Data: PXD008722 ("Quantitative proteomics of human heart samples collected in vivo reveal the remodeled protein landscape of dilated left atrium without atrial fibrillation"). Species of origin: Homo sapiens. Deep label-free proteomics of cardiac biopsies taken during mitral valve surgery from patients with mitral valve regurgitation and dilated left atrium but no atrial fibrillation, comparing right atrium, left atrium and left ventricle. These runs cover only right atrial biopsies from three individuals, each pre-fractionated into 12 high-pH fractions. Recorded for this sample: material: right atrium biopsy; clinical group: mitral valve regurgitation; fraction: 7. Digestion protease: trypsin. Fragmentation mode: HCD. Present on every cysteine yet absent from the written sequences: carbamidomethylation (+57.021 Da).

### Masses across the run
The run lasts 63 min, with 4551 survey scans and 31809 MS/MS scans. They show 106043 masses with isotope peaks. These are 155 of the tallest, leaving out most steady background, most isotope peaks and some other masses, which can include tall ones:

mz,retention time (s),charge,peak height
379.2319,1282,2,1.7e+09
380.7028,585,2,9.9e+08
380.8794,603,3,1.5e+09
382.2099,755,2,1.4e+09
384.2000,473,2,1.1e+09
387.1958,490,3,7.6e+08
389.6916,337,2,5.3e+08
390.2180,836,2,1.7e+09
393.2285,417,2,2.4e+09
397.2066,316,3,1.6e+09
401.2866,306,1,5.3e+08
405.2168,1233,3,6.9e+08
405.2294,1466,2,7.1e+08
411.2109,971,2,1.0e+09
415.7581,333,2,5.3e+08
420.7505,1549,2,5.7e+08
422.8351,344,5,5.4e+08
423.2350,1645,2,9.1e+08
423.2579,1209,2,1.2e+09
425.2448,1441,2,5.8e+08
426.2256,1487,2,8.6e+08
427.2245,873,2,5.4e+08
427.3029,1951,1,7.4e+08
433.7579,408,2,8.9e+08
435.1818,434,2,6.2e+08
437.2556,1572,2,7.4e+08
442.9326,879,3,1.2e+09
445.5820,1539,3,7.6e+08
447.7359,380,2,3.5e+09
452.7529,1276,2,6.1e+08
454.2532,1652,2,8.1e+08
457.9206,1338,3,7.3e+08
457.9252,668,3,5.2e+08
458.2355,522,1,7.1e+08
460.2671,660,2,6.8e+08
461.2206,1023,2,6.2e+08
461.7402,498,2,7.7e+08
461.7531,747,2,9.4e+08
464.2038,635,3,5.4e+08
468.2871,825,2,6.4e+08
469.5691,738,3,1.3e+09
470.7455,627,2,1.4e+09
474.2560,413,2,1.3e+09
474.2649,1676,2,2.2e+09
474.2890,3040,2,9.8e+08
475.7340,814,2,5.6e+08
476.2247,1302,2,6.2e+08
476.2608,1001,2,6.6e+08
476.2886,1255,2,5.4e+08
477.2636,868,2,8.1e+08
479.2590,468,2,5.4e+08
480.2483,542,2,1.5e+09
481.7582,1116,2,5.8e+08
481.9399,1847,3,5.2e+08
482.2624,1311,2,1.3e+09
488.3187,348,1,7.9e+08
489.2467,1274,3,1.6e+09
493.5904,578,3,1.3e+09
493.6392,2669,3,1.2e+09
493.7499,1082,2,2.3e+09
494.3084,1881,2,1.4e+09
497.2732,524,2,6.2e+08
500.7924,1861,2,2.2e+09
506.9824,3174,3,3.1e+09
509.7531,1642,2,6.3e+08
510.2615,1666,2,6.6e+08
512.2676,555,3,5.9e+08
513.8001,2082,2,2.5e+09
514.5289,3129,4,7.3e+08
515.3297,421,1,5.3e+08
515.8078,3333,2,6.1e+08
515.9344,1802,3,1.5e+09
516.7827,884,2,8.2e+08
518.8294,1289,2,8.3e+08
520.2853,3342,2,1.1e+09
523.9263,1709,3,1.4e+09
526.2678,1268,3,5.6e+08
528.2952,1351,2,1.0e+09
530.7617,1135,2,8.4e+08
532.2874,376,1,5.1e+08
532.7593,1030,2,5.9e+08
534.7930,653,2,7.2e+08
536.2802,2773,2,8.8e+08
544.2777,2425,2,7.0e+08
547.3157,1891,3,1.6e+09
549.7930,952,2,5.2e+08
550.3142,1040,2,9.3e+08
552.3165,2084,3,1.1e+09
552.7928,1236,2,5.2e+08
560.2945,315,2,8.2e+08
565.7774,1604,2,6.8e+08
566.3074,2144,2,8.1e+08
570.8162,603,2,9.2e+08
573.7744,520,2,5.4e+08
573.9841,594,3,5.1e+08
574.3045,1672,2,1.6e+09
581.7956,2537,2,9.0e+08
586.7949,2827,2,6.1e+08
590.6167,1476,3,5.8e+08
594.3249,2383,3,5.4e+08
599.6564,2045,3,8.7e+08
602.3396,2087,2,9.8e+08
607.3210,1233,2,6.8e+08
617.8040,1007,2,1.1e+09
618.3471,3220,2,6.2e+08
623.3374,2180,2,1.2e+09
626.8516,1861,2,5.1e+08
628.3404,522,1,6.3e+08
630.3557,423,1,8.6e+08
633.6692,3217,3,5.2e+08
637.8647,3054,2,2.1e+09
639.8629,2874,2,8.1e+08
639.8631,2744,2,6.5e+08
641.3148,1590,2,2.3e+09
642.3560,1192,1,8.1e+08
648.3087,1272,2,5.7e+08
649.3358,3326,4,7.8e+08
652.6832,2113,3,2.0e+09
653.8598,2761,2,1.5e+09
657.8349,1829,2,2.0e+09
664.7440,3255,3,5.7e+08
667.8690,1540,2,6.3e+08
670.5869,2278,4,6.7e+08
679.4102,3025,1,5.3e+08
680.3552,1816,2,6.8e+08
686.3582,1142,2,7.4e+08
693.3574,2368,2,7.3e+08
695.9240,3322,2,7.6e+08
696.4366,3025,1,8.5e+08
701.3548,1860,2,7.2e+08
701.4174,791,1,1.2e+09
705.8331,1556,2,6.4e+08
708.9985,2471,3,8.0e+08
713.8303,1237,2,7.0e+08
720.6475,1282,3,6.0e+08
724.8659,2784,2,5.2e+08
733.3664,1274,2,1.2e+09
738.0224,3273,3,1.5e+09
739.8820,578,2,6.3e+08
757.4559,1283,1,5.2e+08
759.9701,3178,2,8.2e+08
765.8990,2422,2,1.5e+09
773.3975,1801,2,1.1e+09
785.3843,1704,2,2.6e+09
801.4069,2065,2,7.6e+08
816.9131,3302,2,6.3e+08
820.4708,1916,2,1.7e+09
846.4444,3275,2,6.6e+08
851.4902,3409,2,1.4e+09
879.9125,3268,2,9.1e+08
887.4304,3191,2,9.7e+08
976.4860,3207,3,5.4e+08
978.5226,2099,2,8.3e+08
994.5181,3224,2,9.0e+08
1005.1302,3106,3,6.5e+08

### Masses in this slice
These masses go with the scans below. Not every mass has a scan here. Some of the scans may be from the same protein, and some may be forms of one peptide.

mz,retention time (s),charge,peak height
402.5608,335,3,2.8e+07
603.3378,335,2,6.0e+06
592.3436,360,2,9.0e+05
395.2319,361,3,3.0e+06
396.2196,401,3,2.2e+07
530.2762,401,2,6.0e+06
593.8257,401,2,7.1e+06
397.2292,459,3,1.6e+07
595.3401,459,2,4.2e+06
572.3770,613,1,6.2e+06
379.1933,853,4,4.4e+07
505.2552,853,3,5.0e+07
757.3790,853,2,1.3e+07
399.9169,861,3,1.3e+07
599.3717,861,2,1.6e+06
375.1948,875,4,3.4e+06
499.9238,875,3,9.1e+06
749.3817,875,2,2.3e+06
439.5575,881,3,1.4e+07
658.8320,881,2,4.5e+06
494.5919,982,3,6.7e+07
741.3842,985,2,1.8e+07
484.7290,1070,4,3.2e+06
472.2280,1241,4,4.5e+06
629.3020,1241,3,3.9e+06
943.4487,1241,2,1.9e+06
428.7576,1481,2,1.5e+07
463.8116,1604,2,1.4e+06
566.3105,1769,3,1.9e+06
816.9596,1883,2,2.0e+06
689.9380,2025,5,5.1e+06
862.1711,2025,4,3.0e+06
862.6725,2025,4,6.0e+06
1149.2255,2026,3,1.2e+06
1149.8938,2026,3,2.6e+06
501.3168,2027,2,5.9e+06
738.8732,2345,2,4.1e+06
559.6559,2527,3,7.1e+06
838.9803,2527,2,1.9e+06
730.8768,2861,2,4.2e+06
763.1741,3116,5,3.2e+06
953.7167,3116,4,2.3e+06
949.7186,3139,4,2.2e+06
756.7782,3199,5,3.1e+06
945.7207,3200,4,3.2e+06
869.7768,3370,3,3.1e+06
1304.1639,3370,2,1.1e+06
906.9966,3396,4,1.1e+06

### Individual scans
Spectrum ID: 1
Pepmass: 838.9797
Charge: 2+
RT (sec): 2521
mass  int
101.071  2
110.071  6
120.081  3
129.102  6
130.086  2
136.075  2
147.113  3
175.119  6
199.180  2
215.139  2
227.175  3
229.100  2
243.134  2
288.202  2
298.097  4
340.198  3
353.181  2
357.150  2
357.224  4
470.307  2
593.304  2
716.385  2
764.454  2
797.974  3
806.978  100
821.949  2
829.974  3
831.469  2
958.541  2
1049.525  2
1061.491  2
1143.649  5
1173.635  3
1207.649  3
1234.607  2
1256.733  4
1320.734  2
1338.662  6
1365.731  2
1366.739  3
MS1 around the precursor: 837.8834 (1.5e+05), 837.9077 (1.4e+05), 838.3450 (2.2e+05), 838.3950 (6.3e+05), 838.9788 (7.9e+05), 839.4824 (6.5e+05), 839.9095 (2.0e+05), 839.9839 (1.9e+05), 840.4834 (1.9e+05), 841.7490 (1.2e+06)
Sequences that fit: {"ISRLPAYLTIQM[Oxidation]VR": 0.90}
Identified fragments:
175.119: y1
1207.649: y10
1320.734: y11
357.224: b3
470.307: b4
1256.733: b11
1143.649: y10-CH4SO
340.198: b3-NH3
806.978: prec-CH4SO++
829.974: prec-H2O++
101.071: immonium Q
136.075: immonium Y

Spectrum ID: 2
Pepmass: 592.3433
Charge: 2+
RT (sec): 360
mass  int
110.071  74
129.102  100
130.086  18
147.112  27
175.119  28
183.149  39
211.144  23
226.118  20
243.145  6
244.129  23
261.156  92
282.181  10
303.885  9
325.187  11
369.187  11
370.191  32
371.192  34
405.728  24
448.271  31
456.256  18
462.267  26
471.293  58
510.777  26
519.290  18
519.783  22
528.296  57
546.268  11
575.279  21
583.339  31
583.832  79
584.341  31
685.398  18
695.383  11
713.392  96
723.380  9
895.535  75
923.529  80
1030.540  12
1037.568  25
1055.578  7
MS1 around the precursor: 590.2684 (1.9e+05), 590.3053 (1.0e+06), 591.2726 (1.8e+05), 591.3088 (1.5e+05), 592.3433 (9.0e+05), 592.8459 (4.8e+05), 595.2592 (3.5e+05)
Sequences that fit: {"RVAEKEPINK": 0.99}
Identified fragments:
147.112: y1
261.156: y2
471.293: y4
456.256: b4
713.392: b6
405.728: b7++
923.529: b8
462.267: b8++
1037.568: b9
519.290: b9++
129.102: y1-H2O
130.086: y1-NH3
243.145: y2-H2O
244.129: y2-NH3
695.383: b6-H2O
510.777: b9-NH3++
685.398: a6
895.535: a8
583.339: prec-H2O++
583.832: prec-NH3++
183.149: internal PI-CO
211.144: internal PI
325.187: internal PIN

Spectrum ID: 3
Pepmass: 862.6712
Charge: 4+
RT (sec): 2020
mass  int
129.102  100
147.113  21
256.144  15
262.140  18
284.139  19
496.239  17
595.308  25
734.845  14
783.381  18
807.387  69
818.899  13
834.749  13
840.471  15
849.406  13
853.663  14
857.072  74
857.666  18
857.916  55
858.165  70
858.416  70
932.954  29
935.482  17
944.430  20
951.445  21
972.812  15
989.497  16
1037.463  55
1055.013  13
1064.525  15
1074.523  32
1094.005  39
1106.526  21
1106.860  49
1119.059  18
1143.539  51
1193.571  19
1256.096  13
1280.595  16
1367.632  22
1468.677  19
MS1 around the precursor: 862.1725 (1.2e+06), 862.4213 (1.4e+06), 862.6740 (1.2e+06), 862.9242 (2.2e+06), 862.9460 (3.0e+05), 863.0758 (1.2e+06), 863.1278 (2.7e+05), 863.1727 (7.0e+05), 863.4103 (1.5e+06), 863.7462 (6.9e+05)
Sequences that fit: {"KTEGDLQGDHQKEVALDITSSEEKPDVSFDK selected as M+2": 0.99}
Identified fragments:
147.113: y1
262.140: y2
496.239: y4
595.308: y5
807.387: y7
935.482: y8
1064.525: y9
1193.571: y10
1280.595: y11
1367.632: y12
1468.677: y13
734.845: y13++
1055.013: y19++
1119.059: y20++
834.749: y22+++
1106.526: y30+++
944.430: b9
783.381: b14++
818.899: b15++
932.954: b17++
989.497: b18++
1256.096: b23++
129.102: y1-H2O
1074.523: b20-H2O++
857.666: prec-H2O++++
857.916: prec-NH3++++
858.165: prec-NH3++++ M+1
858.416: prec-NH3++++ M+2
1106.860: y30+++ M+1

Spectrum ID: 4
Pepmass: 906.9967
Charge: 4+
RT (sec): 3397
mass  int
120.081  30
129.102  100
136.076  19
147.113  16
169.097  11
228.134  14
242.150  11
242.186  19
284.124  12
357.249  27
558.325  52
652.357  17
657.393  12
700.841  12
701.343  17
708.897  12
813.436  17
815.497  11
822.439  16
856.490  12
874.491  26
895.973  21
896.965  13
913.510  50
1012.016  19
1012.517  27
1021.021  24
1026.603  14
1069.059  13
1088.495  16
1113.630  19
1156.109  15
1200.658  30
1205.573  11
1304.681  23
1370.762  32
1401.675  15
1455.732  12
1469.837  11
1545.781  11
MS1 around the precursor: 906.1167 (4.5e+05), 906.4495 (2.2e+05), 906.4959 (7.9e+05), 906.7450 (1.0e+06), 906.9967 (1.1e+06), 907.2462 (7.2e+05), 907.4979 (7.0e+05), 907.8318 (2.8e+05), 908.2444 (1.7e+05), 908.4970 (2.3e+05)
Sequences that fit: {"LKASLDRPFTNLESAFYSIVGLSSLGAQVPDAKK selected as M+2": 0.90}
Identified fragments:
147.113: y1
558.325: y5
657.393: y6
856.490: y8
913.510: y9
1026.603: y10
1113.630: y11
1200.658: y12
1370.762: y14
1469.837: y15
242.186: b2
822.439: b15++
895.973: b16++
1021.021: b18++
129.102: y1-H2O
813.436: b15-H2O++
1012.016: b18-H2O++
1012.517: b18-NH3++
1069.059: b19-NH3++
228.134: internal NL
242.150: internal LGA
284.124: internal PDA
120.081: immonium F
136.076: immonium Y

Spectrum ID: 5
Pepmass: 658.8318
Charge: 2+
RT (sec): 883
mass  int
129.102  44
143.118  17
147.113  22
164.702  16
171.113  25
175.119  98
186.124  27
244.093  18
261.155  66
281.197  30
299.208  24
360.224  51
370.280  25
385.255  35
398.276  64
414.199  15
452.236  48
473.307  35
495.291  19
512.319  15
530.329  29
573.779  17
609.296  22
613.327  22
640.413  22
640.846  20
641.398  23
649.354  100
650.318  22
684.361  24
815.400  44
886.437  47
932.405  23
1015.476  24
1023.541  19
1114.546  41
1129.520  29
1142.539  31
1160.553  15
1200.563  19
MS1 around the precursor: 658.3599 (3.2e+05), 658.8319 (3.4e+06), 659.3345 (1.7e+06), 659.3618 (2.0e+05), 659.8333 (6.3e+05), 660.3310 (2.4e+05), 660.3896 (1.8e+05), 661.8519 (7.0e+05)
Sequences that fit: {"VANEAMCRPIR": 0.99}
Identified fragments:
175.119: y1
385.255: y3
452.236: y7++
573.779: y9++
609.296: y10++
171.113: b2
414.199: b4
932.405: b8
1142.539: b10
684.361: y5-NH3
815.400: y6-NH3
886.437: y7-NH3
1015.476: y8-NH3
1129.520: y9-NH3
1200.563: y10-NH3
143.118: a2
1114.546: a10
650.318: prec-NH3++
244.093: internal NE

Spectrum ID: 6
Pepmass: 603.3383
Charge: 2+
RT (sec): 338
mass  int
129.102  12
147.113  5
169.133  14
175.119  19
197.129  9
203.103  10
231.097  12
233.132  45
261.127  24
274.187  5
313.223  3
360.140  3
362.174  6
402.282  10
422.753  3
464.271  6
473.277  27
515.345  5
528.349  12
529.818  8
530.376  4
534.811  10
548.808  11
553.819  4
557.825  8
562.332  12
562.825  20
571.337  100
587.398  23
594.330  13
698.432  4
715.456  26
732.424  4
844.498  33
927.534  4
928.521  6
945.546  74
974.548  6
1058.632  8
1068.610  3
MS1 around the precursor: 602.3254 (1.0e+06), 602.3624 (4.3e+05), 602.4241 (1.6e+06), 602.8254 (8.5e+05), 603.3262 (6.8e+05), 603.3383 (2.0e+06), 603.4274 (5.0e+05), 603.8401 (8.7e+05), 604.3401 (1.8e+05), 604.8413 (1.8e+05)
Sequences that fit: {"M[Oxidation]LTEQGKKVR": 0.99}
Identified fragments:
175.119: y1
274.187: y2
402.282: y3
530.376: y4
587.398: y5
715.456: y6
844.498: y7
422.753: y7++
945.546: y8
473.277: y8++
1058.632: y9
529.818: y9++
261.127: b2
362.174: b3
698.432: y6-NH3
927.534: y8-H2O
928.521: y8-NH3
464.271: y8-H2O++
197.129: b2-CH4SO
233.132: a2
571.337: prec-CH4SO++
594.330: prec-H2O++
203.103: internal TE-CO
231.097: internal TE

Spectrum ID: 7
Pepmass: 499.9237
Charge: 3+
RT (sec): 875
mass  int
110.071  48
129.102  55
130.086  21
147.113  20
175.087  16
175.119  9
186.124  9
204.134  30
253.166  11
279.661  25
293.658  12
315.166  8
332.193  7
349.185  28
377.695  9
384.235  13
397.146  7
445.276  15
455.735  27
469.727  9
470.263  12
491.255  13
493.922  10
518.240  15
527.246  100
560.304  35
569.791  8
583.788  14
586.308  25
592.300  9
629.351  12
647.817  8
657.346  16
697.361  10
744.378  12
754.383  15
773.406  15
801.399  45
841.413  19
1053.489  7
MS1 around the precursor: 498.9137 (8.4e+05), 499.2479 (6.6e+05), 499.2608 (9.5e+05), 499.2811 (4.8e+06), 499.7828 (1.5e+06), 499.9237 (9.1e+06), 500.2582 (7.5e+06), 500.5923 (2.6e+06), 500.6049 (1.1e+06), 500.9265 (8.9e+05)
Sequences that fit: {"LRNW[Oxidation]ASGHDLQGK": 0.90}
Identified fragments:
147.113: y1
204.134: y2
332.193: y3
445.276: y4
560.304: y5
697.361: y6
349.185: y6++
754.383: y7
377.695: y7++
841.413: y8
384.235: b3
586.308: b4
293.658: b4++
657.346: b5
744.378: b6
801.399: b7
1053.489: b9
527.246: b9++
583.788: b10++
647.817: b11++
129.102: y1-H2O
130.086: y1-NH3
186.124: y2-H2O
315.166: y3-NH3
253.166: b2-NH3
518.240: b9-H2O++
629.351: a5
773.406: a7
493.922: prec-H2O+++
397.146: internal SGHD
110.071: immonium H

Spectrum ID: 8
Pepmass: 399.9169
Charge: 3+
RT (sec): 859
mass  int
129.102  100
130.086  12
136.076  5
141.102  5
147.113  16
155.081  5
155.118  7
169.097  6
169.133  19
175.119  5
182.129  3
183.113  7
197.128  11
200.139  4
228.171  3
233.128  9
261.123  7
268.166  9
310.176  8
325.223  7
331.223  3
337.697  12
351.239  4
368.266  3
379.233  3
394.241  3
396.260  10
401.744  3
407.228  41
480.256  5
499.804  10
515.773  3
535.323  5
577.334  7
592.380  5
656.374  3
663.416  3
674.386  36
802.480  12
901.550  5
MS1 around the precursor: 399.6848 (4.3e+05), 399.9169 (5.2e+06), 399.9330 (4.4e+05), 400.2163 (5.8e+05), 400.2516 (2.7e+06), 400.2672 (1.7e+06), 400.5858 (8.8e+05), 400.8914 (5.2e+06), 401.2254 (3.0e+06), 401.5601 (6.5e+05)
Sequences that fit: {"KAPVKPGIPYK": 0.99}
Identified fragments:
147.113: y1
310.176: y2
407.228: y3
577.334: y5
674.386: y6
337.697: y6++
802.480: y7
401.744: y7++
901.550: y8
499.804: y9++
535.323: y10++
200.139: b2
396.260: b4
129.102: y1-H2O
130.086: y1-NH3
182.129: b2-H2O
183.113: b2-NH3
379.233: b4-NH3
368.266: a4
394.241: prec-NH3+++
141.102: internal AP-CO
155.081: internal PG
169.097: internal AP
169.133: internal PV-CO
197.128: internal PV
228.171: internal VK
233.128: internal PY-CO
261.123: internal PY
268.166: internal APV
325.223: internal PVK
592.380: internal PVKPGI
136.076: immonium Y

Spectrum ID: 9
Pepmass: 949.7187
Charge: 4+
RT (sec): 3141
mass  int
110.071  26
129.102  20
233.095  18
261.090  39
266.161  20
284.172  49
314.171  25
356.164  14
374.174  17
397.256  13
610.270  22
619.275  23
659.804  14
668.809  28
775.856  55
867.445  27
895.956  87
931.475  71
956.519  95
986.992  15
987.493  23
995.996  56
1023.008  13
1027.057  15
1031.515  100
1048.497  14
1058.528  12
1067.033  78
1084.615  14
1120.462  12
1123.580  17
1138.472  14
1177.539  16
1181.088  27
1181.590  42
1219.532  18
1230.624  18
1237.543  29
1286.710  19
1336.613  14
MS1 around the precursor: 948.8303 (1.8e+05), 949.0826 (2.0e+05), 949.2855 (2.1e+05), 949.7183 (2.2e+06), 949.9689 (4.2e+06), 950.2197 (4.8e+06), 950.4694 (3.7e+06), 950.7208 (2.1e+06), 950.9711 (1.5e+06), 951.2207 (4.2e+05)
Sequences that fit: {"EMIESM[Oxidation]KEGSVVVDLAAEAGGNFETTKPGELYIHK": 0.99}
Identified fragments:
284.172: y2
397.256: y3
956.519: y8
1084.615: y9
1286.710: y11
867.445: y15++
895.956: y16++
931.475: y17++
995.996: y18++
1031.515: y19++
1067.033: y20++
1123.580: y21++
1181.088: y22++
1230.624: y23++
261.090: b2
374.174: b3
1138.472: b10
1237.543: b11
619.275: b11++
1336.613: b12
668.809: b12++
775.856: b14++
129.102: y1-H2O
266.161: y2-H2O
986.992: y18-H2O++
1023.008: y19-NH3++
1058.528: y20-NH3++
356.164: b3-H2O
1120.462: b10-H2O
1219.532: b11-H2O
610.270: b11-H2O++
659.804: b12-H2O++
233.095: a2
314.171: internal VVD
110.071: immonium H
987.493: y18-H2O++ M+1
1181.590: y22++ M+1

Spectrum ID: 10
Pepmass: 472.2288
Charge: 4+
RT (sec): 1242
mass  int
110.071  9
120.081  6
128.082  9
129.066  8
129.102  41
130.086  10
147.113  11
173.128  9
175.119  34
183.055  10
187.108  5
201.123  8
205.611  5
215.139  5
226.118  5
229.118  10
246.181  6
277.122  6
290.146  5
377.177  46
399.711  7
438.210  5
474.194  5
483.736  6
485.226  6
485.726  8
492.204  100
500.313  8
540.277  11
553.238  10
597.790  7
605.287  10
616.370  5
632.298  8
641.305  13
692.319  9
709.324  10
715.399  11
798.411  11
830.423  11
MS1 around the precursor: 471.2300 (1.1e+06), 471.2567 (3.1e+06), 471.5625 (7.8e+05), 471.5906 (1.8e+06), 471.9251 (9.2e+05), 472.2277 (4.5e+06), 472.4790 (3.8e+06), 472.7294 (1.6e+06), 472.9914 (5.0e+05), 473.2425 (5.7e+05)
Sequences that fit: {"DKGHDGVKELDSLN[Deamidated]SDR": 0.98}
Identified fragments:
175.119: y1
290.146: y2
377.177: y3
492.204: y4
605.287: y5
692.319: y6
438.210: b4
553.238: b5
277.122: b5++
709.324: b7
483.736: b9++
540.277: b10++
597.790: b11++
641.305: b12++
474.194: y4-H2O
226.118: b2-H2O
632.298: b12-H2O++
173.128: internal SL-CO
201.123: internal SL
229.118: internal LD
110.071: immonium H

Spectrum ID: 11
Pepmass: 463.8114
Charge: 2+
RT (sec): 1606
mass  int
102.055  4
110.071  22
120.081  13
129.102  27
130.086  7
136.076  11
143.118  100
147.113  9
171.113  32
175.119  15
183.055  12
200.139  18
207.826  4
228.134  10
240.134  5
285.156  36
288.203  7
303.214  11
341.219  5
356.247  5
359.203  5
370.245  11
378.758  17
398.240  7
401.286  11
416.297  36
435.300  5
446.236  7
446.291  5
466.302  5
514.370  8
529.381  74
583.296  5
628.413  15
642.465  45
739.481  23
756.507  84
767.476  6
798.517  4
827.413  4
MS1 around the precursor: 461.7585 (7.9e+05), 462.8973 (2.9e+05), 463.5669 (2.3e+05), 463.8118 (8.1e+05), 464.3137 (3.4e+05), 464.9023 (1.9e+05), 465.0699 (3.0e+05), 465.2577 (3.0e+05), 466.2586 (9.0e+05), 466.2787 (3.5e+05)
Sequences that fit: {"GLNLLIRK": 0.99}
Identified fragments:
147.113: y1
303.214: y2
416.297: y3
529.381: y4
642.465: y5
756.507: y6
378.758: y6++
435.300: y7++
171.113: b2
285.156: b3
398.240: b4
129.102: y1-H2O
130.086: y1-NH3
739.481: y6-NH3
370.245: y6-NH3++
143.118: a2
200.139: internal LN-CO
228.134: internal LN
341.219: internal LNL

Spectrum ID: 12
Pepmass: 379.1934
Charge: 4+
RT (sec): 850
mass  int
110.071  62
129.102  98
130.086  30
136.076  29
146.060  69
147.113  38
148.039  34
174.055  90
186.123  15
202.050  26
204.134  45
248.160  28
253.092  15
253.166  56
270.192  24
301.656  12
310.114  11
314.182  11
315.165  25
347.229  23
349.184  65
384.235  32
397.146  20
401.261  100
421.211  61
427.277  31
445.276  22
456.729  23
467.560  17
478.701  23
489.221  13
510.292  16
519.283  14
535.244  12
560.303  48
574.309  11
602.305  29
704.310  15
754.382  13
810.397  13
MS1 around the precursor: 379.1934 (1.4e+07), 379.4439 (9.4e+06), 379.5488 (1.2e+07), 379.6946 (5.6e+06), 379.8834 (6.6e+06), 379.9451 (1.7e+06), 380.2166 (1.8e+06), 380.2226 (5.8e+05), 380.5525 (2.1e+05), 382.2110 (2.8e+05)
Relative to scan 7, this peptide measures about 16.00 Da heavier. Recurring here: scan 7's b3, y1, y2, y4, y5, y6++ and y7. Shifted by that mass, divided by the ion's charge: that scan's b4 to 602.305, b4++ to 301.656, b9++ to 535.244.
Sequences that fit: {"LRNW[Dioxidation]ASGHDLQGK": 0.90}
Identified fragments:
147.113: y1
204.134: y2
445.276: y4
560.303: y5
349.184: y6++
754.382: y7
421.211: y8++
456.729: y9++
467.560: y12+++
270.192: b2
384.235: b3
602.305: b4
301.656: b4++
535.244: b9++
129.102: y1-H2O
130.086: y1-NH3
186.123: y2-H2O
314.182: y3-H2O
315.165: y3-NH3
253.166: b2-NH3
574.309: a4
253.092: internal HD
310.114: internal GHD
397.146: internal SGHD
489.221: internal RNW[Dioxidation]
110.071: immonium H

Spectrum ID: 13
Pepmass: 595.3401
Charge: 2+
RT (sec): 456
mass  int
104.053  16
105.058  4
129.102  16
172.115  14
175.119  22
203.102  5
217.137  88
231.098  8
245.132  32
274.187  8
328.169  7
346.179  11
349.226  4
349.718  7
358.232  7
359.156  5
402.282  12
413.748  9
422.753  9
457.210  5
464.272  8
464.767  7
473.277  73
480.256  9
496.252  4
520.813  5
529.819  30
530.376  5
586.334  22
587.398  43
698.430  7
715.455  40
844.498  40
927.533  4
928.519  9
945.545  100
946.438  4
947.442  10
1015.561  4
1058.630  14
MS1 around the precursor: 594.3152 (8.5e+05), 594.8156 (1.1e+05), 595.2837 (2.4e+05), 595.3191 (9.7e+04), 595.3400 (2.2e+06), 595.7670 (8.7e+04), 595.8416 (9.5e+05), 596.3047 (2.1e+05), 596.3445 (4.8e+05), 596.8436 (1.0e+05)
Relative to scan 6, the neutral mass is about 16.00 Da lighter. Shared peaks include scan 6's y5, y6, y7, y7++, y8, y8++, y9 and y9++. Moved by the same mass: scan 6's b2 to 245.132, b3 to 346.179.
Sequences that fit: {"MLTEQGKKVR": 0.99}
Identified fragments:
175.119: y1
274.187: y2
402.282: y3
530.376: y4
587.398: y5
715.455: y6
358.232: y6++
844.498: y7
422.753: y7++
945.545: y8
473.277: y8++
1058.630: y9
529.819: y9++
245.132: b2
346.179: b3
1015.561: b9
698.430: y6-NH3
349.718: y6-NH3++
413.748: y7-H2O++
927.533: y8-H2O
928.519: y8-NH3
464.272: y8-H2O++
464.767: y8-NH3++
520.813: y9-H2O++
328.169: b3-H2O
457.210: b4-H2O
217.137: a2
586.334: prec-H2O++
203.102: internal TE-CO
231.098: internal TE
359.156: internal TEQ
104.053: immonium M

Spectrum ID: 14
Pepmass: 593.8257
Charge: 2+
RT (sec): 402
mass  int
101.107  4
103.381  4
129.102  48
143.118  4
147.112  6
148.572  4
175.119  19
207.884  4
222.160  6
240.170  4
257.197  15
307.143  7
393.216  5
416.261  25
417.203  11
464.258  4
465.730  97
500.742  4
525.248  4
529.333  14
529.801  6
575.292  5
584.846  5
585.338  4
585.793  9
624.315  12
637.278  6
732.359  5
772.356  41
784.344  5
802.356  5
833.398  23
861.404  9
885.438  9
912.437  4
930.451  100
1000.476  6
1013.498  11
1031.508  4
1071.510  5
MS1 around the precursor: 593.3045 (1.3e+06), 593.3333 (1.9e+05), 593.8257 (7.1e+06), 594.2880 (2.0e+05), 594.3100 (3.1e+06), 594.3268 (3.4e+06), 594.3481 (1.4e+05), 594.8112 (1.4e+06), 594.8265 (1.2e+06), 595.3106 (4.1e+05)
Sequences that fit: {"KKPPVCAVCK": 0.99}
Identified fragments:
147.112: y1
307.143: y2
637.278: y5
833.398: y7
417.203: y7++
930.451: y8
465.730: y8++
257.197: b2
129.102: y1-H2O
240.170: b2-NH3
101.107: a1
525.248: internal PPVCA
624.315: internal PPVCAV
Likely co-fragmented peptide: VARENSDLQR/2 at m/z 594.31, with y1 175.119, y3 416.261, y6 732.359, b7 772.356, y7 861.404, b8 885.438, b9 1013.498

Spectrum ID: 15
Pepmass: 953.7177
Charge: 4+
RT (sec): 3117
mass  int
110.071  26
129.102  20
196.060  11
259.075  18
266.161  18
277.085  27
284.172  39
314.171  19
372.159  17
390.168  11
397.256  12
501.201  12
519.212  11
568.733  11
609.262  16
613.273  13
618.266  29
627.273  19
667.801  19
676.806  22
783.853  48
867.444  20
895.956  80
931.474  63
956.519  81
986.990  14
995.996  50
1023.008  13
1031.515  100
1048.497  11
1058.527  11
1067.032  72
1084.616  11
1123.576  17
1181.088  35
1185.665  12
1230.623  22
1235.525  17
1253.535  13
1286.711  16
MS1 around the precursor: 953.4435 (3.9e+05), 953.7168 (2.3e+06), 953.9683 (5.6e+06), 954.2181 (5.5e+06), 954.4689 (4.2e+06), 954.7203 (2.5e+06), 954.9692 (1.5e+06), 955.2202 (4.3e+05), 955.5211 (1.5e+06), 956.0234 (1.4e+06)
Against scan 9, the neutral mass is about 16.00 Da heavier. Recurring here: that scan's y16++, y17++, y18++, y19++, y20++, y21++, y22++ and y23++. Shifted by that mass, divided by the ion's charge: that scan's b2 to 277.085, b3 to 390.168, b11 to 1253.535, b11++ to 627.273, b12++ to 676.806.
Sequences that fit: {"EM[Oxidation]IESM[Oxidation]KEGSVVVDLAAEAGGNFETTKPGELYIHK": 0.99}
Identified fragments:
284.172: y2
397.256: y3
956.519: y8
1084.616: y9
1185.665: y10
1286.711: y11
867.444: y15++
895.956: y16++
931.474: y17++
995.996: y18++
1031.515: y19++
1067.032: y20++
1123.576: y21++
1181.088: y22++
1230.623: y23++
277.085: b2
390.168: b3
519.212: b4
1253.535: b11
627.273: b11++
676.806: b12++
783.853: b14++
129.102: y1-H2O
266.161: y2-H2O
986.990: y18-H2O++
1023.008: y19-NH3++
1058.527: y20-NH3++
259.075: b2-H2O
372.159: b3-H2O
501.201: b4-H2O
568.733: b10-H2O++
1235.525: b11-H2O
618.266: b11-H2O++
667.801: b12-H2O++
314.171: internal VVD
110.071: immonium H

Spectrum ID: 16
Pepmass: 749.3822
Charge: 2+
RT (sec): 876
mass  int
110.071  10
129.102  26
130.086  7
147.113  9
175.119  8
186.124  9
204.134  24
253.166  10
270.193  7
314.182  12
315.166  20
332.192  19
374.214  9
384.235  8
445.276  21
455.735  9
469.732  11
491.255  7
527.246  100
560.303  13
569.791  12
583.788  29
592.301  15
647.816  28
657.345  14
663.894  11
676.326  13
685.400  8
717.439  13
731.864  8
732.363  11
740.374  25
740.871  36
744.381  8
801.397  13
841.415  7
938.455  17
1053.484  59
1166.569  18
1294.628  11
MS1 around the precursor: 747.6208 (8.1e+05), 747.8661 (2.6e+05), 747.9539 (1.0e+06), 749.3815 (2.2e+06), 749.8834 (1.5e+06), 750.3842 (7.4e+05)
The same neutral mass as scan 7, at another charge and at about the same time. Shared peaks include scan 7's b10++, b11++, y1, y2, y3, y4, y5 and y8.
Sequences that fit: {"LRNW[Oxidation]ASGHDLQGK": 0.75}
Identified fragments:
147.113: y1
204.134: y2
332.192: y3
445.276: y4
560.303: y5
841.415: y8
270.193: b2
384.235: b3
657.345: b5
744.381: b6
801.397: b7
938.455: b8
469.732: b8++
1053.484: b9
527.246: b9++
1166.569: b10
583.788: b10++
1294.628: b11
647.816: b11++
676.326: b12++
129.102: y1-H2O
130.086: y1-NH3
186.124: y2-H2O
314.182: y3-H2O
315.166: y3-NH3
253.166: b2-NH3
740.374: prec-H2O++
740.871: prec-NH3++
110.071: immonium H

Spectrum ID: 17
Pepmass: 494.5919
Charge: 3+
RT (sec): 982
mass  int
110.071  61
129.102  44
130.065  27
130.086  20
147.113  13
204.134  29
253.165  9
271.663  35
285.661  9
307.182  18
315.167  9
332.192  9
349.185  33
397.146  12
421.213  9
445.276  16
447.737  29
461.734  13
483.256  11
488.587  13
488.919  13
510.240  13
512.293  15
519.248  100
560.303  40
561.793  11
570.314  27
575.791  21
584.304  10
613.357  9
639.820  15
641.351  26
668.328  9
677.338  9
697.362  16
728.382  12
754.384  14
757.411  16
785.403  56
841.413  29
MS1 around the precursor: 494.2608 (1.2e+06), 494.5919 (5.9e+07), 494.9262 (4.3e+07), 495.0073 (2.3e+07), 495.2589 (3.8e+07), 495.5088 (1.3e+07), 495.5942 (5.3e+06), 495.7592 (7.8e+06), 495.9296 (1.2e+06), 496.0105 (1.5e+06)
Against scan 7, the neutral mass is about 16.00 Da lighter. Recurring here: scan 7's y2, y3, y4, y5, y6, y6++, y7 and y8. Shifted by that mass, divided by the ion's charge: scan 7's b4 to 570.314, b4++ to 285.661, b5 to 641.351, b6 to 728.382, b7 to 785.403.
Sequences that fit: {"LRNWASGHDLQGK": 0.99}
Identified fragments:
147.113: y1
204.134: y2
332.192: y3
445.276: y4
560.303: y5
697.362: y6
349.185: y6++
754.384: y7
841.413: y8
421.213: y8++
570.314: b4
285.661: b4++
641.351: b5
728.382: b6
785.403: b7
461.734: b8++
519.248: b9++
575.791: b10++
639.820: b11++
668.328: b12++
129.102: y1-H2O
130.086: y1-NH3
315.167: y3-NH3
253.165: b2-NH3
510.240: b9-H2O++
613.357: a5
757.411: a7
488.587: prec-H2O+++
488.919: prec-NH3+++
397.146: internal SGHD
110.071: immonium H

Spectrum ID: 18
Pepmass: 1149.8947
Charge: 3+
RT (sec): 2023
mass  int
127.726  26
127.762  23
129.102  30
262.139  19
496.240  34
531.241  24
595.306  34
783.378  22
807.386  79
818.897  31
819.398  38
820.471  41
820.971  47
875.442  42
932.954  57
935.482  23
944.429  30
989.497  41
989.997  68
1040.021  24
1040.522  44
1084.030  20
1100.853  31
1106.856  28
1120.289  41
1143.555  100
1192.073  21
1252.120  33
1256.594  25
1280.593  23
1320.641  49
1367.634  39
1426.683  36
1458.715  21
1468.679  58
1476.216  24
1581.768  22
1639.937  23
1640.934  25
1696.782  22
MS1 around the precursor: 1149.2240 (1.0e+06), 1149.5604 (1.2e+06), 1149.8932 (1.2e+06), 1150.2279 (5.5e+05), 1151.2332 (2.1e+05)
Sequences that fit: {"KTEGDLQGDHQKEVALDITSSEEKPDVSFDK selected as M+2": 0.90}
Identified fragments:
262.139: y2
496.240: y4
595.306: y5
807.386: y7
935.482: y8
1280.593: y11
1367.634: y12
1468.679: y13
1581.768: y14
1696.782: y15
531.241: b5
944.429: b9
783.378: b14++
818.897: b15++
875.442: b16++
932.954: b17++
989.497: b18++
1040.021: b19++
129.102: y1-H2O
1143.555: prec-NH3+++
819.398: b15++ M+1
989.997: b18++ M+1
1040.522: b19++ M+1

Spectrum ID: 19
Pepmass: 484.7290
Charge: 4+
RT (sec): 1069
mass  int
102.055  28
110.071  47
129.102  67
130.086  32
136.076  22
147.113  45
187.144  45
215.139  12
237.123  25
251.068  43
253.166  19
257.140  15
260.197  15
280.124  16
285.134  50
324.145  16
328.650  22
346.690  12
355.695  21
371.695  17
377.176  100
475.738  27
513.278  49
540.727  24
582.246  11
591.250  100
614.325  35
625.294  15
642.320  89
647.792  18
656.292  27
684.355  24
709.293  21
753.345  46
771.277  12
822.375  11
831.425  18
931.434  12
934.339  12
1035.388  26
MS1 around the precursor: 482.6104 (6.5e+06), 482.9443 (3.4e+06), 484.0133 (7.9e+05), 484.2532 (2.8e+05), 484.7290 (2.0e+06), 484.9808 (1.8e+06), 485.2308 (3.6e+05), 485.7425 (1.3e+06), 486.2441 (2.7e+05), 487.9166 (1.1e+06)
Sequences that fit: unidentified

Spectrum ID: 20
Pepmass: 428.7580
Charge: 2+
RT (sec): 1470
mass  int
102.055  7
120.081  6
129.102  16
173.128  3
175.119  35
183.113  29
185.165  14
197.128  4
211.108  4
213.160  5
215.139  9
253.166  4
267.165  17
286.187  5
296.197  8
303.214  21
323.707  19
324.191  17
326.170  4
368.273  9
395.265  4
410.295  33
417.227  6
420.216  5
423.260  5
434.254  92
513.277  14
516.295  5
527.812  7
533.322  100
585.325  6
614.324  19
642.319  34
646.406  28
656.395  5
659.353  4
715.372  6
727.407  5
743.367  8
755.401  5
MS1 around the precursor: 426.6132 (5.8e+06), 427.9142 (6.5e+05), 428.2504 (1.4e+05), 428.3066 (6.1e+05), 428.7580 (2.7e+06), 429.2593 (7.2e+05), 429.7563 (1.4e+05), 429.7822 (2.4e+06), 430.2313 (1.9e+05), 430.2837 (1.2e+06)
Sequences that fit: {"[Gln->pyro-Glu]-QVIVMKR": 0.99}
Identified fragments:
175.119: y1
303.214: y2
434.254: y3
533.322: y4
267.165: y4++
646.406: y5
323.707: y5++
211.108: b2
324.191: b3
423.260: b4
286.187: y2-NH3
417.227: y3-NH3
516.295: y4-NH3
183.113: a2
296.197: a3
395.265: a4
185.165: internal VI-CO
213.160: internal VI

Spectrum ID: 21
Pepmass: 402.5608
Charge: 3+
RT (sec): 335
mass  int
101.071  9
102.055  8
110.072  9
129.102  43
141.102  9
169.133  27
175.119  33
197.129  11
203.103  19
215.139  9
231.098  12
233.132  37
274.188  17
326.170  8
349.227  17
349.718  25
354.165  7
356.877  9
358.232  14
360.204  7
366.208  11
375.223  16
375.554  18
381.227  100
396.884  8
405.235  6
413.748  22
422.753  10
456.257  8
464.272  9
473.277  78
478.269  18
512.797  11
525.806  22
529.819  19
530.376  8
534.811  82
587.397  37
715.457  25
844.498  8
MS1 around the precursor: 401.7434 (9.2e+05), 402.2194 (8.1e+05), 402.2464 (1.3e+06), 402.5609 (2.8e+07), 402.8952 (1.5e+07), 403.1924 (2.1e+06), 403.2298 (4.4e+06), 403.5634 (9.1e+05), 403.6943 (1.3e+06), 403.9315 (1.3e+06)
The same neutral mass as scan 6, at another charge and at about the same time. Shared peaks include scan 6's y2, y4, y5, y6, y7, y7++, y8++ and y9++.
Sequences that fit: {"M[Oxidation]LTEQGKKVR": 0.99}
Identified fragments:
175.119: y1
274.188: y2
530.376: y4
587.397: y5
715.457: y6
358.232: y6++
844.498: y7
422.753: y7++
473.277: y8++
529.819: y9++
349.718: y6-NH3++
413.748: y7-H2O++
464.272: y8-H2O++
197.129: b2-CH4SO
233.132: a2
381.227: prec-CH4SO+++
396.884: prec-NH3+++
203.103: internal TE-CO
215.139: internal LT
231.098: internal TE
101.071: immonium Q
102.055: immonium E

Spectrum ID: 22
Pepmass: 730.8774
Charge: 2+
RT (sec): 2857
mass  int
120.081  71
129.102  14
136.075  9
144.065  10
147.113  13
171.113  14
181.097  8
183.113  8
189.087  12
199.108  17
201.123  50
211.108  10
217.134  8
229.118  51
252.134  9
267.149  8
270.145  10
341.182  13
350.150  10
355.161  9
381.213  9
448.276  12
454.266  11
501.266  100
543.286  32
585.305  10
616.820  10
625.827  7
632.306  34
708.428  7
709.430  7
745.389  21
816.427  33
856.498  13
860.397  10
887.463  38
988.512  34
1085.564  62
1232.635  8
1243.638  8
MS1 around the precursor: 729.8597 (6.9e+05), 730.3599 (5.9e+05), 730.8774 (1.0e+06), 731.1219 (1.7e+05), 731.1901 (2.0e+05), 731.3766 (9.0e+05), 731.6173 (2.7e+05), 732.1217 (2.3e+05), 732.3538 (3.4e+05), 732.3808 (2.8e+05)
Sequences that fit: {"EVFPTAALMPGAEK": 0.99}
Identified fragments:
147.113: y1
501.266: y5
632.306: y6
745.389: y7
816.427: y8
887.463: y9
988.512: y10
1085.564: y11
543.286: y11++
1232.635: y12
616.820: y12++
229.118: b2
129.102: y1-H2O
211.108: b2-H2O
201.123: a2
171.113: internal PT-CO
181.097: internal PT-H2O
199.108: internal PT
252.134: internal PTA-H2O
270.145: internal PTA
341.182: internal PTAA
355.161: internal PGAE
454.266: internal PTAAL
585.305: internal PTAALM
120.081: immonium F

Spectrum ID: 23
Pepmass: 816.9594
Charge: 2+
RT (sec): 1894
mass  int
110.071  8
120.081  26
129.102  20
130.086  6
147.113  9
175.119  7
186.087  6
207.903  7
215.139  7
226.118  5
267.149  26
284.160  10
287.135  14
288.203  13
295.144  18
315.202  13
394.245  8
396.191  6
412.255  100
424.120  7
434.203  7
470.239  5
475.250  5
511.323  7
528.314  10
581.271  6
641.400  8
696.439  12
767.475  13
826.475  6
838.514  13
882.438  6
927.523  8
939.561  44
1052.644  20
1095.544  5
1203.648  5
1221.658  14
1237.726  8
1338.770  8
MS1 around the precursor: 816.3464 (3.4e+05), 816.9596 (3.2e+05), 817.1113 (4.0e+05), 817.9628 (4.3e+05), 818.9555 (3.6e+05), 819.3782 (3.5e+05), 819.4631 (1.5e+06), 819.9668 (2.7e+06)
Sequences that fit: {"FFTGQITAAGKVPPAK": 0.99}
Identified fragments:
147.113: y1
315.202: y3
412.255: y4
511.323: y5
696.439: y7
767.475: y8
838.514: y9
939.561: y10
1052.644: y11
1237.726: y13
1338.770: y14
295.144: b2
396.191: b3
581.271: b5
1221.658: b12
129.102: y1-H2O
130.086: y1-NH3
394.245: y4-H2O
1203.648: b12-H2O
267.149: a2
186.087: internal GQ
215.139: internal IT
287.135: internal TGQ
434.203: internal FTGQ
120.081: immonium F

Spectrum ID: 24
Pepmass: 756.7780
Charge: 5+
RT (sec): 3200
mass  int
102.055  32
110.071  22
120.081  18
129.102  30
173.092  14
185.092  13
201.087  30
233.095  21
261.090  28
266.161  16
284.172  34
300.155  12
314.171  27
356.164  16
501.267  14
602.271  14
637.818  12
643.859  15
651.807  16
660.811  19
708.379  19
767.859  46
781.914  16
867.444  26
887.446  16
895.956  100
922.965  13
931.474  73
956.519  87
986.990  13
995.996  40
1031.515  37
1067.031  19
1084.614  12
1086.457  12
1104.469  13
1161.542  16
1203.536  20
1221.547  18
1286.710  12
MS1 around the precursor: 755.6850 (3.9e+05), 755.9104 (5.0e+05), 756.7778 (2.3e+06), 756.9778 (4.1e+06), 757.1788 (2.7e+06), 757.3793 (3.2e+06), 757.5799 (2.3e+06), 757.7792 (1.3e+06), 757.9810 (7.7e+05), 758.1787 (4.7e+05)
Compared with scan 9, this peptide measures about 15.99 Da lighter. Shared peaks include that scan's y9, y11, y15++, y16++, y17++, y18++, y19++ and y20++. Shifted by that mass, divided by the ion's charge: that scan's b11 to 1221.547, b12++ to 660.811, b14++ to 767.859.
Sequences that fit: {"EMIESMKEGSVVVDLAAEAGGNFETTKPGELYIHK": 0.90}
Identified fragments:
284.172: y2
956.519: y8
1084.614: y9
1286.710: y11
643.859: y11++
708.379: y12++
781.914: y13++
867.444: y15++
895.956: y16++
931.474: y17++
995.996: y18++
1031.515: y19++
1067.031: y20++
261.090: b2
1221.547: b11
660.811: b12++
767.859: b14++
129.102: y1-H2O
266.161: y2-H2O
887.446: y16-NH3++
922.965: y17-NH3++
986.990: y18-H2O++
356.164: b3-H2O
1104.469: b10-H2O
1203.536: b11-H2O
602.271: b11-H2O++
651.807: b12-H2O++
102.055: a1
233.095: a2
173.092: internal AE-CO
201.087: internal AE
300.155: internal DLA
314.171: internal VVD
110.071: immonium H
120.081: immonium F

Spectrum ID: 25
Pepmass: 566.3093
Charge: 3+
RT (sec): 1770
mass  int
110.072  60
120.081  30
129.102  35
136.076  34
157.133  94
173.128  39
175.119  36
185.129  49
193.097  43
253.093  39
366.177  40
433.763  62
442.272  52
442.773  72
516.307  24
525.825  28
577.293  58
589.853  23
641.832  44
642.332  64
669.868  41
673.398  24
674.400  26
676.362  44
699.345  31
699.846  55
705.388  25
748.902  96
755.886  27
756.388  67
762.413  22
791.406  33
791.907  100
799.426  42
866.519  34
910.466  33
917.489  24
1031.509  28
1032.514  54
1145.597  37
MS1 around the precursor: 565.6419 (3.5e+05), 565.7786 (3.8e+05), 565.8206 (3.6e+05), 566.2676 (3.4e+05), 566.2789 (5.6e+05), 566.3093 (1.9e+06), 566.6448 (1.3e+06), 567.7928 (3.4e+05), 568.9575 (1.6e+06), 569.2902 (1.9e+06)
Sequences that fit: {"VTSACQALPPVELRR": 0.99}
Identified fragments:
175.119: y1
866.519: y7
433.763: y7++
525.825: y9++
589.853: y10++
669.868: y11++
705.388: y12++
748.902: y13++
799.426: y14++
173.128: a2

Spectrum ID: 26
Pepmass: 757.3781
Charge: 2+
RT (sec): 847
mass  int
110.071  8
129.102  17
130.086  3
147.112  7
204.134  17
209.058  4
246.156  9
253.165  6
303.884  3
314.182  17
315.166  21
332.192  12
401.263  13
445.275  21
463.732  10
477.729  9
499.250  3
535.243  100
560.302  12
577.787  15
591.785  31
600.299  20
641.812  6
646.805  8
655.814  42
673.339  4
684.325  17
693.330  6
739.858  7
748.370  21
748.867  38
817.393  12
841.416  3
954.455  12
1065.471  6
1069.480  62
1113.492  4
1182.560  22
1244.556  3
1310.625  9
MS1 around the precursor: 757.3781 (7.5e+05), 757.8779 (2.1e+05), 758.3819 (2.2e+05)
The same neutral mass as scan 12, at another charge and at about the same time. Recurring here: that scan's b9++, y1, y2, y4 and y5.
Sequences that fit: {"LRNW[Dioxidation]ASGHDLQGK": 0.85}
Identified fragments:
147.112: y1
204.134: y2
332.192: y3
445.275: y4
560.302: y5
841.416: y8
1244.556: y11
673.339: b5
817.393: b7
954.455: b8
477.729: b8++
1069.480: b9
535.243: b9++
1182.560: b10
591.785: b10++
1310.625: b11
655.814: b11++
684.325: b12++
129.102: y1-H2O
130.086: y1-NH3
314.182: y3-H2O
315.166: y3-NH3
1113.492: y10-NH3
253.165: b2-NH3
646.805: b11-H2O++
748.370: prec-H2O++
748.867: prec-NH3++
110.071: immonium H

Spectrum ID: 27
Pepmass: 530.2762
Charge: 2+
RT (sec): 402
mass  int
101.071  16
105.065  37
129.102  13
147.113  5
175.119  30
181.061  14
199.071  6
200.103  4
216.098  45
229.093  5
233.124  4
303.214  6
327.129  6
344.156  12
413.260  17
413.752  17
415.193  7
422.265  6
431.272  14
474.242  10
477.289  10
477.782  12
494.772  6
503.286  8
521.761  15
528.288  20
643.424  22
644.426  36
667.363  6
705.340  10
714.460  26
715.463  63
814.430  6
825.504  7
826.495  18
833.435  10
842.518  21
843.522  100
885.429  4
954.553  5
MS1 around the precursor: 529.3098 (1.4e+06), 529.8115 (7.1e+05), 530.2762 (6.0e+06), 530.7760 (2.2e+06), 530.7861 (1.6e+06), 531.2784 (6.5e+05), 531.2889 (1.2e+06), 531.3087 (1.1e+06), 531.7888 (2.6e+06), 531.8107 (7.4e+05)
Sequences that fit: {"NNFRPQQR": 0.90}
Identified fragments:
175.119: y1
528.288: y4
229.093: b2
885.429: b7
667.363: y5-NH3
814.430: y6-NH3
521.761: prec-NH3++
101.071: immonium Q
Likely co-fragmented peptide: SQQALVQKR/2 at m/z 529.31, with b2 216.098, y2 303.214, b3 344.156, b4 415.193, y3 431.272, y5 643.424, y6 714.460, y7 842.518

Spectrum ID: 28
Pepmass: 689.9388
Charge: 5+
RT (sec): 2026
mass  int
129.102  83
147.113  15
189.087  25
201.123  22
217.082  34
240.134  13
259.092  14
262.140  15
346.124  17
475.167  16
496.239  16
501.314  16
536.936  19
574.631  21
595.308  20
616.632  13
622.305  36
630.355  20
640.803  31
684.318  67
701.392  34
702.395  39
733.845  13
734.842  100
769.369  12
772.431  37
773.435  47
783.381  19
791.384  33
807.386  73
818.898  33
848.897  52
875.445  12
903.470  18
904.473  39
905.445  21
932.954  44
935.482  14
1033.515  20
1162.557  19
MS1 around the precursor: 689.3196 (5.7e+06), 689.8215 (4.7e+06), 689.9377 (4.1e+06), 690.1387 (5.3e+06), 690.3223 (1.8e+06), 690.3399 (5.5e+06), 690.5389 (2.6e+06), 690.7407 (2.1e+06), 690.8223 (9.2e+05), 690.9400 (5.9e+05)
Sequences that fit: {"KTEGDLQGDHQKEVALDITSSEEKPDVSFDK": 0.90}
Identified fragments:
147.113: y1
262.140: y2
496.239: y4
595.308: y5
807.386: y7
935.482: y8
640.803: y11++
684.318: y12++
734.842: y13++
791.384: y14++
848.897: y15++
905.445: y16++
733.845: b13++
783.381: b14++
818.898: b15++
875.445: b16++
932.954: b17++
622.305: b17+++
129.102: y1-H2O
189.087: internal TS
259.092: internal EE
Likely co-fragmented peptide: SEEEMAAEAAALR/2 at m/z 689.32, with b2 217.082, b3 346.124, b4 475.167, y5 501.314, y6 630.355, y7 701.392, y8 772.431, y9 903.470

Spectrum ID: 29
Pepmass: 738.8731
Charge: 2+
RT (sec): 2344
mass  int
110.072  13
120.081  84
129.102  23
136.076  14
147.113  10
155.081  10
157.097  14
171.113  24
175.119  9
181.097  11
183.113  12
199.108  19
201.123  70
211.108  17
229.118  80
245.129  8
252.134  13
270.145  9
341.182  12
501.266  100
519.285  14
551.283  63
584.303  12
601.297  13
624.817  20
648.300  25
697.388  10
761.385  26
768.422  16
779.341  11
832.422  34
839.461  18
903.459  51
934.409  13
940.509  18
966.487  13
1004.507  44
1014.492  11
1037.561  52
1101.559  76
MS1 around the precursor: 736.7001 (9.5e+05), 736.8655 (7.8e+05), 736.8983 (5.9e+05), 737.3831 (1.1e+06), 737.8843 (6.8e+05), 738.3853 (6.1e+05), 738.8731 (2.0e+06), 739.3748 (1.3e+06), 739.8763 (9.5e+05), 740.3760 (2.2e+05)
Relative to scan 22, this peptide measures about 15.99 Da heavier. The peaks in common include that scan's b2, y1 and y5. Moved by the same mass: that scan's y6 to 648.300, y7 to 761.385, y8 to 832.422, y9 to 903.459, y10 to 1004.507.
Sequences that fit: {"EVFPTAALM[Oxidation]PGAEK": 0.99}
Identified fragments:
147.113: y1
501.266: y5
648.300: y6
761.385: y7
832.422: y8
903.459: y9
1004.507: y10
1101.559: y11
551.283: y11++
624.817: y12++
229.118: b2
129.102: y1-H2O
584.303: y6-CH4SO
697.388: y7-CH4SO
768.422: y8-CH4SO
839.461: y9-CH4SO
940.509: y10-CH4SO
1037.561: y11-CH4SO
519.285: y11-CH4SO++
211.108: b2-H2O
201.123: a2
155.081: internal PG
171.113: internal PT-CO
181.097: internal PT-H2O
199.108: internal PT
245.129: internal FP
252.134: internal PTA-H2O
270.145: internal PTA
341.182: internal PTAA
601.297: internal PTAALM[Oxidation]
120.081: immonium F

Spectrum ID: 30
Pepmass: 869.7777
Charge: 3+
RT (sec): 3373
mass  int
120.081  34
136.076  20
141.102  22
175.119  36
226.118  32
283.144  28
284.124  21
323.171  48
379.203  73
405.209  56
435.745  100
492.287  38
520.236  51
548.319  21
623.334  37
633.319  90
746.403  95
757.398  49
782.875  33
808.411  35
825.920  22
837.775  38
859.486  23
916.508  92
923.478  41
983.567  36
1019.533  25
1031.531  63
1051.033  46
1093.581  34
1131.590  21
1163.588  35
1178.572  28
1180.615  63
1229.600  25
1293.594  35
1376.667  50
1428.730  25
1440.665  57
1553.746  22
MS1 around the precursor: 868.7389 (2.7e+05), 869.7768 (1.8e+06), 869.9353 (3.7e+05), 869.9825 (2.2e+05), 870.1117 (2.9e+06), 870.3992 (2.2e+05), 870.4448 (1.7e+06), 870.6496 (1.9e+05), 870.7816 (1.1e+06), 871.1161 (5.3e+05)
Sequences that fit: {"[Acetyl]-AAPPQPVTHLIFDM[Oxidation]DGLLLDTER": 0.99}
Identified fragments:
175.119: y1
405.209: y3
520.236: y4
633.319: y5
746.403: y6
859.486: y7
916.508: y8
1031.531: y9
1178.572: y10
1293.594: y11
1440.665: y12
1553.746: y13
1051.033: y18++
1163.588: y20++
808.411: y21+++
1229.600: y11-CH4SO
1376.667: y12-CH4SO
1131.590: y20-CH4SO++
923.478: b9-H2O
226.118: internal PQ
323.171: internal PPQ
548.319: internal PVTHL
120.081: immonium F

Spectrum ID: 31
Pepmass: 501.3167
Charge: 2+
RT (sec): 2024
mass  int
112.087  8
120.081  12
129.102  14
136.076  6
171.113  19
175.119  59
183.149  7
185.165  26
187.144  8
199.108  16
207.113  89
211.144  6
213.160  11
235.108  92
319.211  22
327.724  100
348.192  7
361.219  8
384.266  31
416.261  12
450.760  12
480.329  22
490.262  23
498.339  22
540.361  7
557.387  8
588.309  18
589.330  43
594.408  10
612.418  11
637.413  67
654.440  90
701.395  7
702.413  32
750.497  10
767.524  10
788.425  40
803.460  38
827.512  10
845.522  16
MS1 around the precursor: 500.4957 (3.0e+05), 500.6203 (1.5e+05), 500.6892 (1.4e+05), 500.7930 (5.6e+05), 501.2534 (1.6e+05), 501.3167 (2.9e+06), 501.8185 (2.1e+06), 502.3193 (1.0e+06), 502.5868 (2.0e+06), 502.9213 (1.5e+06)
Sequences that fit: {"SFLPLIRR": 0.95}
Identified fragments:
175.119: y1
557.387: y4
654.440: y5
327.724: y5++
767.524: y6
384.266: y6++
235.108: b2
348.192: b3
827.512: b7
540.361: y4-NH3
637.413: y5-NH3
319.211: y5-NH3++
750.497: y6-NH3
207.113: a2
183.149: internal LP-CO
211.144: internal LP
480.329: internal PLIR
112.087: immonium R-NH3
120.081: immonium F

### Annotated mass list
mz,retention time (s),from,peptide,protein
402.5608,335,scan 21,M[Oxidation]LTEQGKKVR,NNT
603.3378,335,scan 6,M[Oxidation]LTEQGKKVR,NNT
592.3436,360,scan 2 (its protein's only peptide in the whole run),RVAEKEPINK,ABR (rests on one peptide)
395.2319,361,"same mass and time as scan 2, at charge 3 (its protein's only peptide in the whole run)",RVAEKEPINK,ABR (rests on one peptide)
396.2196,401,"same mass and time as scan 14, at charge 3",KKPPVCAVCK,TNS2
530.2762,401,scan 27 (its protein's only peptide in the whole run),NNFRPQQR,PTPRG (rests on one peptide)
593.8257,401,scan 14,KKPPVCAVCK,TNS2
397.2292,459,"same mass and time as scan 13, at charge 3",MLTEQGKKVR,NNT
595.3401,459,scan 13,MLTEQGKKVR,NNT
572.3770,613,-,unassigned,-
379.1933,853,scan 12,LRNW[Dioxidation]ASGHDLQGK,NDUFA7
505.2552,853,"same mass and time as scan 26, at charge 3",LRNW[Dioxidation]ASGHDLQGK,NDUFA7
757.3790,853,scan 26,LRNW[Dioxidation]ASGHDLQGK,NDUFA7
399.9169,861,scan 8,KAPVKPGIPYK,NNT
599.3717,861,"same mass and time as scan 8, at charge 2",KAPVKPGIPYK,NNT
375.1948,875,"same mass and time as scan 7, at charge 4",LRNW[Oxidation]ASGHDLQGK,NDUFA7
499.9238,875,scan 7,LRNW[Oxidation]ASGHDLQGK,NDUFA7
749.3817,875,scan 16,LRNW[Oxidation]ASGHDLQGK (uncertain),"NDUFA7, if the peptide is right"
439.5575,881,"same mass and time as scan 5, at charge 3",VANEAMCRPIR,OPLAH
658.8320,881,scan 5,VANEAMCRPIR,OPLAH
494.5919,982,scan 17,LRNWASGHDLQGK,NDUFA7
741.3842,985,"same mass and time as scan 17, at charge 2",LRNWASGHDLQGK,NDUFA7
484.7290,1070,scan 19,unassigned,-
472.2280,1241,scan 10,DKGHDGVKELDSLN[Deamidated]SDR,BDH1
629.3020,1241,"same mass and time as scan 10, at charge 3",DKGHDGVKELDSLN[Deamidated]SDR,BDH1
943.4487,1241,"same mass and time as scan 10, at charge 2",DKGHDGVKELDSLN[Deamidated]SDR,BDH1
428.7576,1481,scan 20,[Gln->pyro-Glu]-QVIVMKR,NNT
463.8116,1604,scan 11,GLNLLIRK,OPLAH
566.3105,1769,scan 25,VTSACQALPPVELRR,TNS2
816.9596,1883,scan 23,FFTGQITAAGKVPPAK,NNT
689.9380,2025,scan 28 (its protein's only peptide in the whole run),KTEGDLQGDHQKEVALDITSSEEKPDVSFDK,NDUFAF1 (rests on one peptide)
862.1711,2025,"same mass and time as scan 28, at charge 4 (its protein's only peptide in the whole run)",KTEGDLQGDHQKEVALDITSSEEKPDVSFDK,NDUFAF1 (rests on one peptide)
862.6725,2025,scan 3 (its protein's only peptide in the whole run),KTEGDLQGDHQKEVALDITSSEEKPDVSFDK selected as M+2,NDUFAF1 (rests on one peptide)
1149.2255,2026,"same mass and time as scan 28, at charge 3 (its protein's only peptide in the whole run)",KTEGDLQGDHQKEVALDITSSEEKPDVSFDK,NDUFAF1 (rests on one peptide)
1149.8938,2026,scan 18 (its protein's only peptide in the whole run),KTEGDLQGDHQKEVALDITSSEEKPDVSFDK selected as M+2,NDUFAF1 (rests on one peptide)
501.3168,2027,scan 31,SFLPLIRR,BDH1
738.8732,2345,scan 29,EVFPTAALM[Oxidation]PGAEK,PUDP
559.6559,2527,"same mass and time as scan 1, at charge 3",ISRLPAYLTIQM[Oxidation]VR,USP14
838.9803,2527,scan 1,ISRLPAYLTIQM[Oxidation]VR,USP14
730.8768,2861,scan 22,EVFPTAALMPGAEK,PUDP
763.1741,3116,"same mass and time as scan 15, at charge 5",EM[Oxidation]IESM[Oxidation]KEGSVVVDLAAEAGGNFETTKPGELYIHK,NNT
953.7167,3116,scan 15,EM[Oxidation]IESM[Oxidation]KEGSVVVDLAAEAGGNFETTKPGELYIHK,NNT
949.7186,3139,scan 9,EMIESM[Oxidation]KEGSVVVDLAAEAGGNFETTKPGELYIHK,NNT
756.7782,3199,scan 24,EMIESMKEGSVVVDLAAEAGGNFETTKPGELYIHK,NNT
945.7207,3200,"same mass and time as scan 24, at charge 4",EMIESMKEGSVVVDLAAEAGGNFETTKPGELYIHK,NNT
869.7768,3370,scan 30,[Acetyl]-AAPPQPVTHLIFDM[Oxidation]DGLLLDTER,PUDP
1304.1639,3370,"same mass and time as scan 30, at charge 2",[Acetyl]-AAPPQPVTHLIFDM[Oxidation]DGLLLDTER,PUDP
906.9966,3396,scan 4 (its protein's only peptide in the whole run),LKASLDRPFTNLESAFYSIVGLSSLGAQVPDAKK selected as M+2,RPN2 (rests on one peptide)

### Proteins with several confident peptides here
- Scans 5 and 11: 2 peptides of 5-oxoprolinase (OPLAH, O14841). These scans cover residues 460-470 and 1215-1222 of its 1288 residues.
- Scans 6, 8, 9, 13, 15, 20, 21, 23 and 24: 5 peptides of NAD(P) transhydrogenase, mitochondrial (NNT, Q13423). These scans cover residues 45-55, 214-229, 332-366, 950-959 and 1037-1043 of its 1086 residues.
- Scans 10 and 31: 2 peptides of D-beta-hydroxybutyrate dehydrogenase, mitochondrial (BDH1, Q02338). These scans cover residues 90-106 and 178-185 of its 343 residues.
- Scans 14 and 25: 2 peptides of Tensin-2 (TNS2, Q63HR2). These scans cover residues 41-50 and 75-89 of its 1409 residues.
- Scans 22, 29 and 30: 2 peptides of Pseudouridine-5'-phosphatase (PUDP, Q08623). These scans cover residues 2-24 and 84-97 of its 228 residues.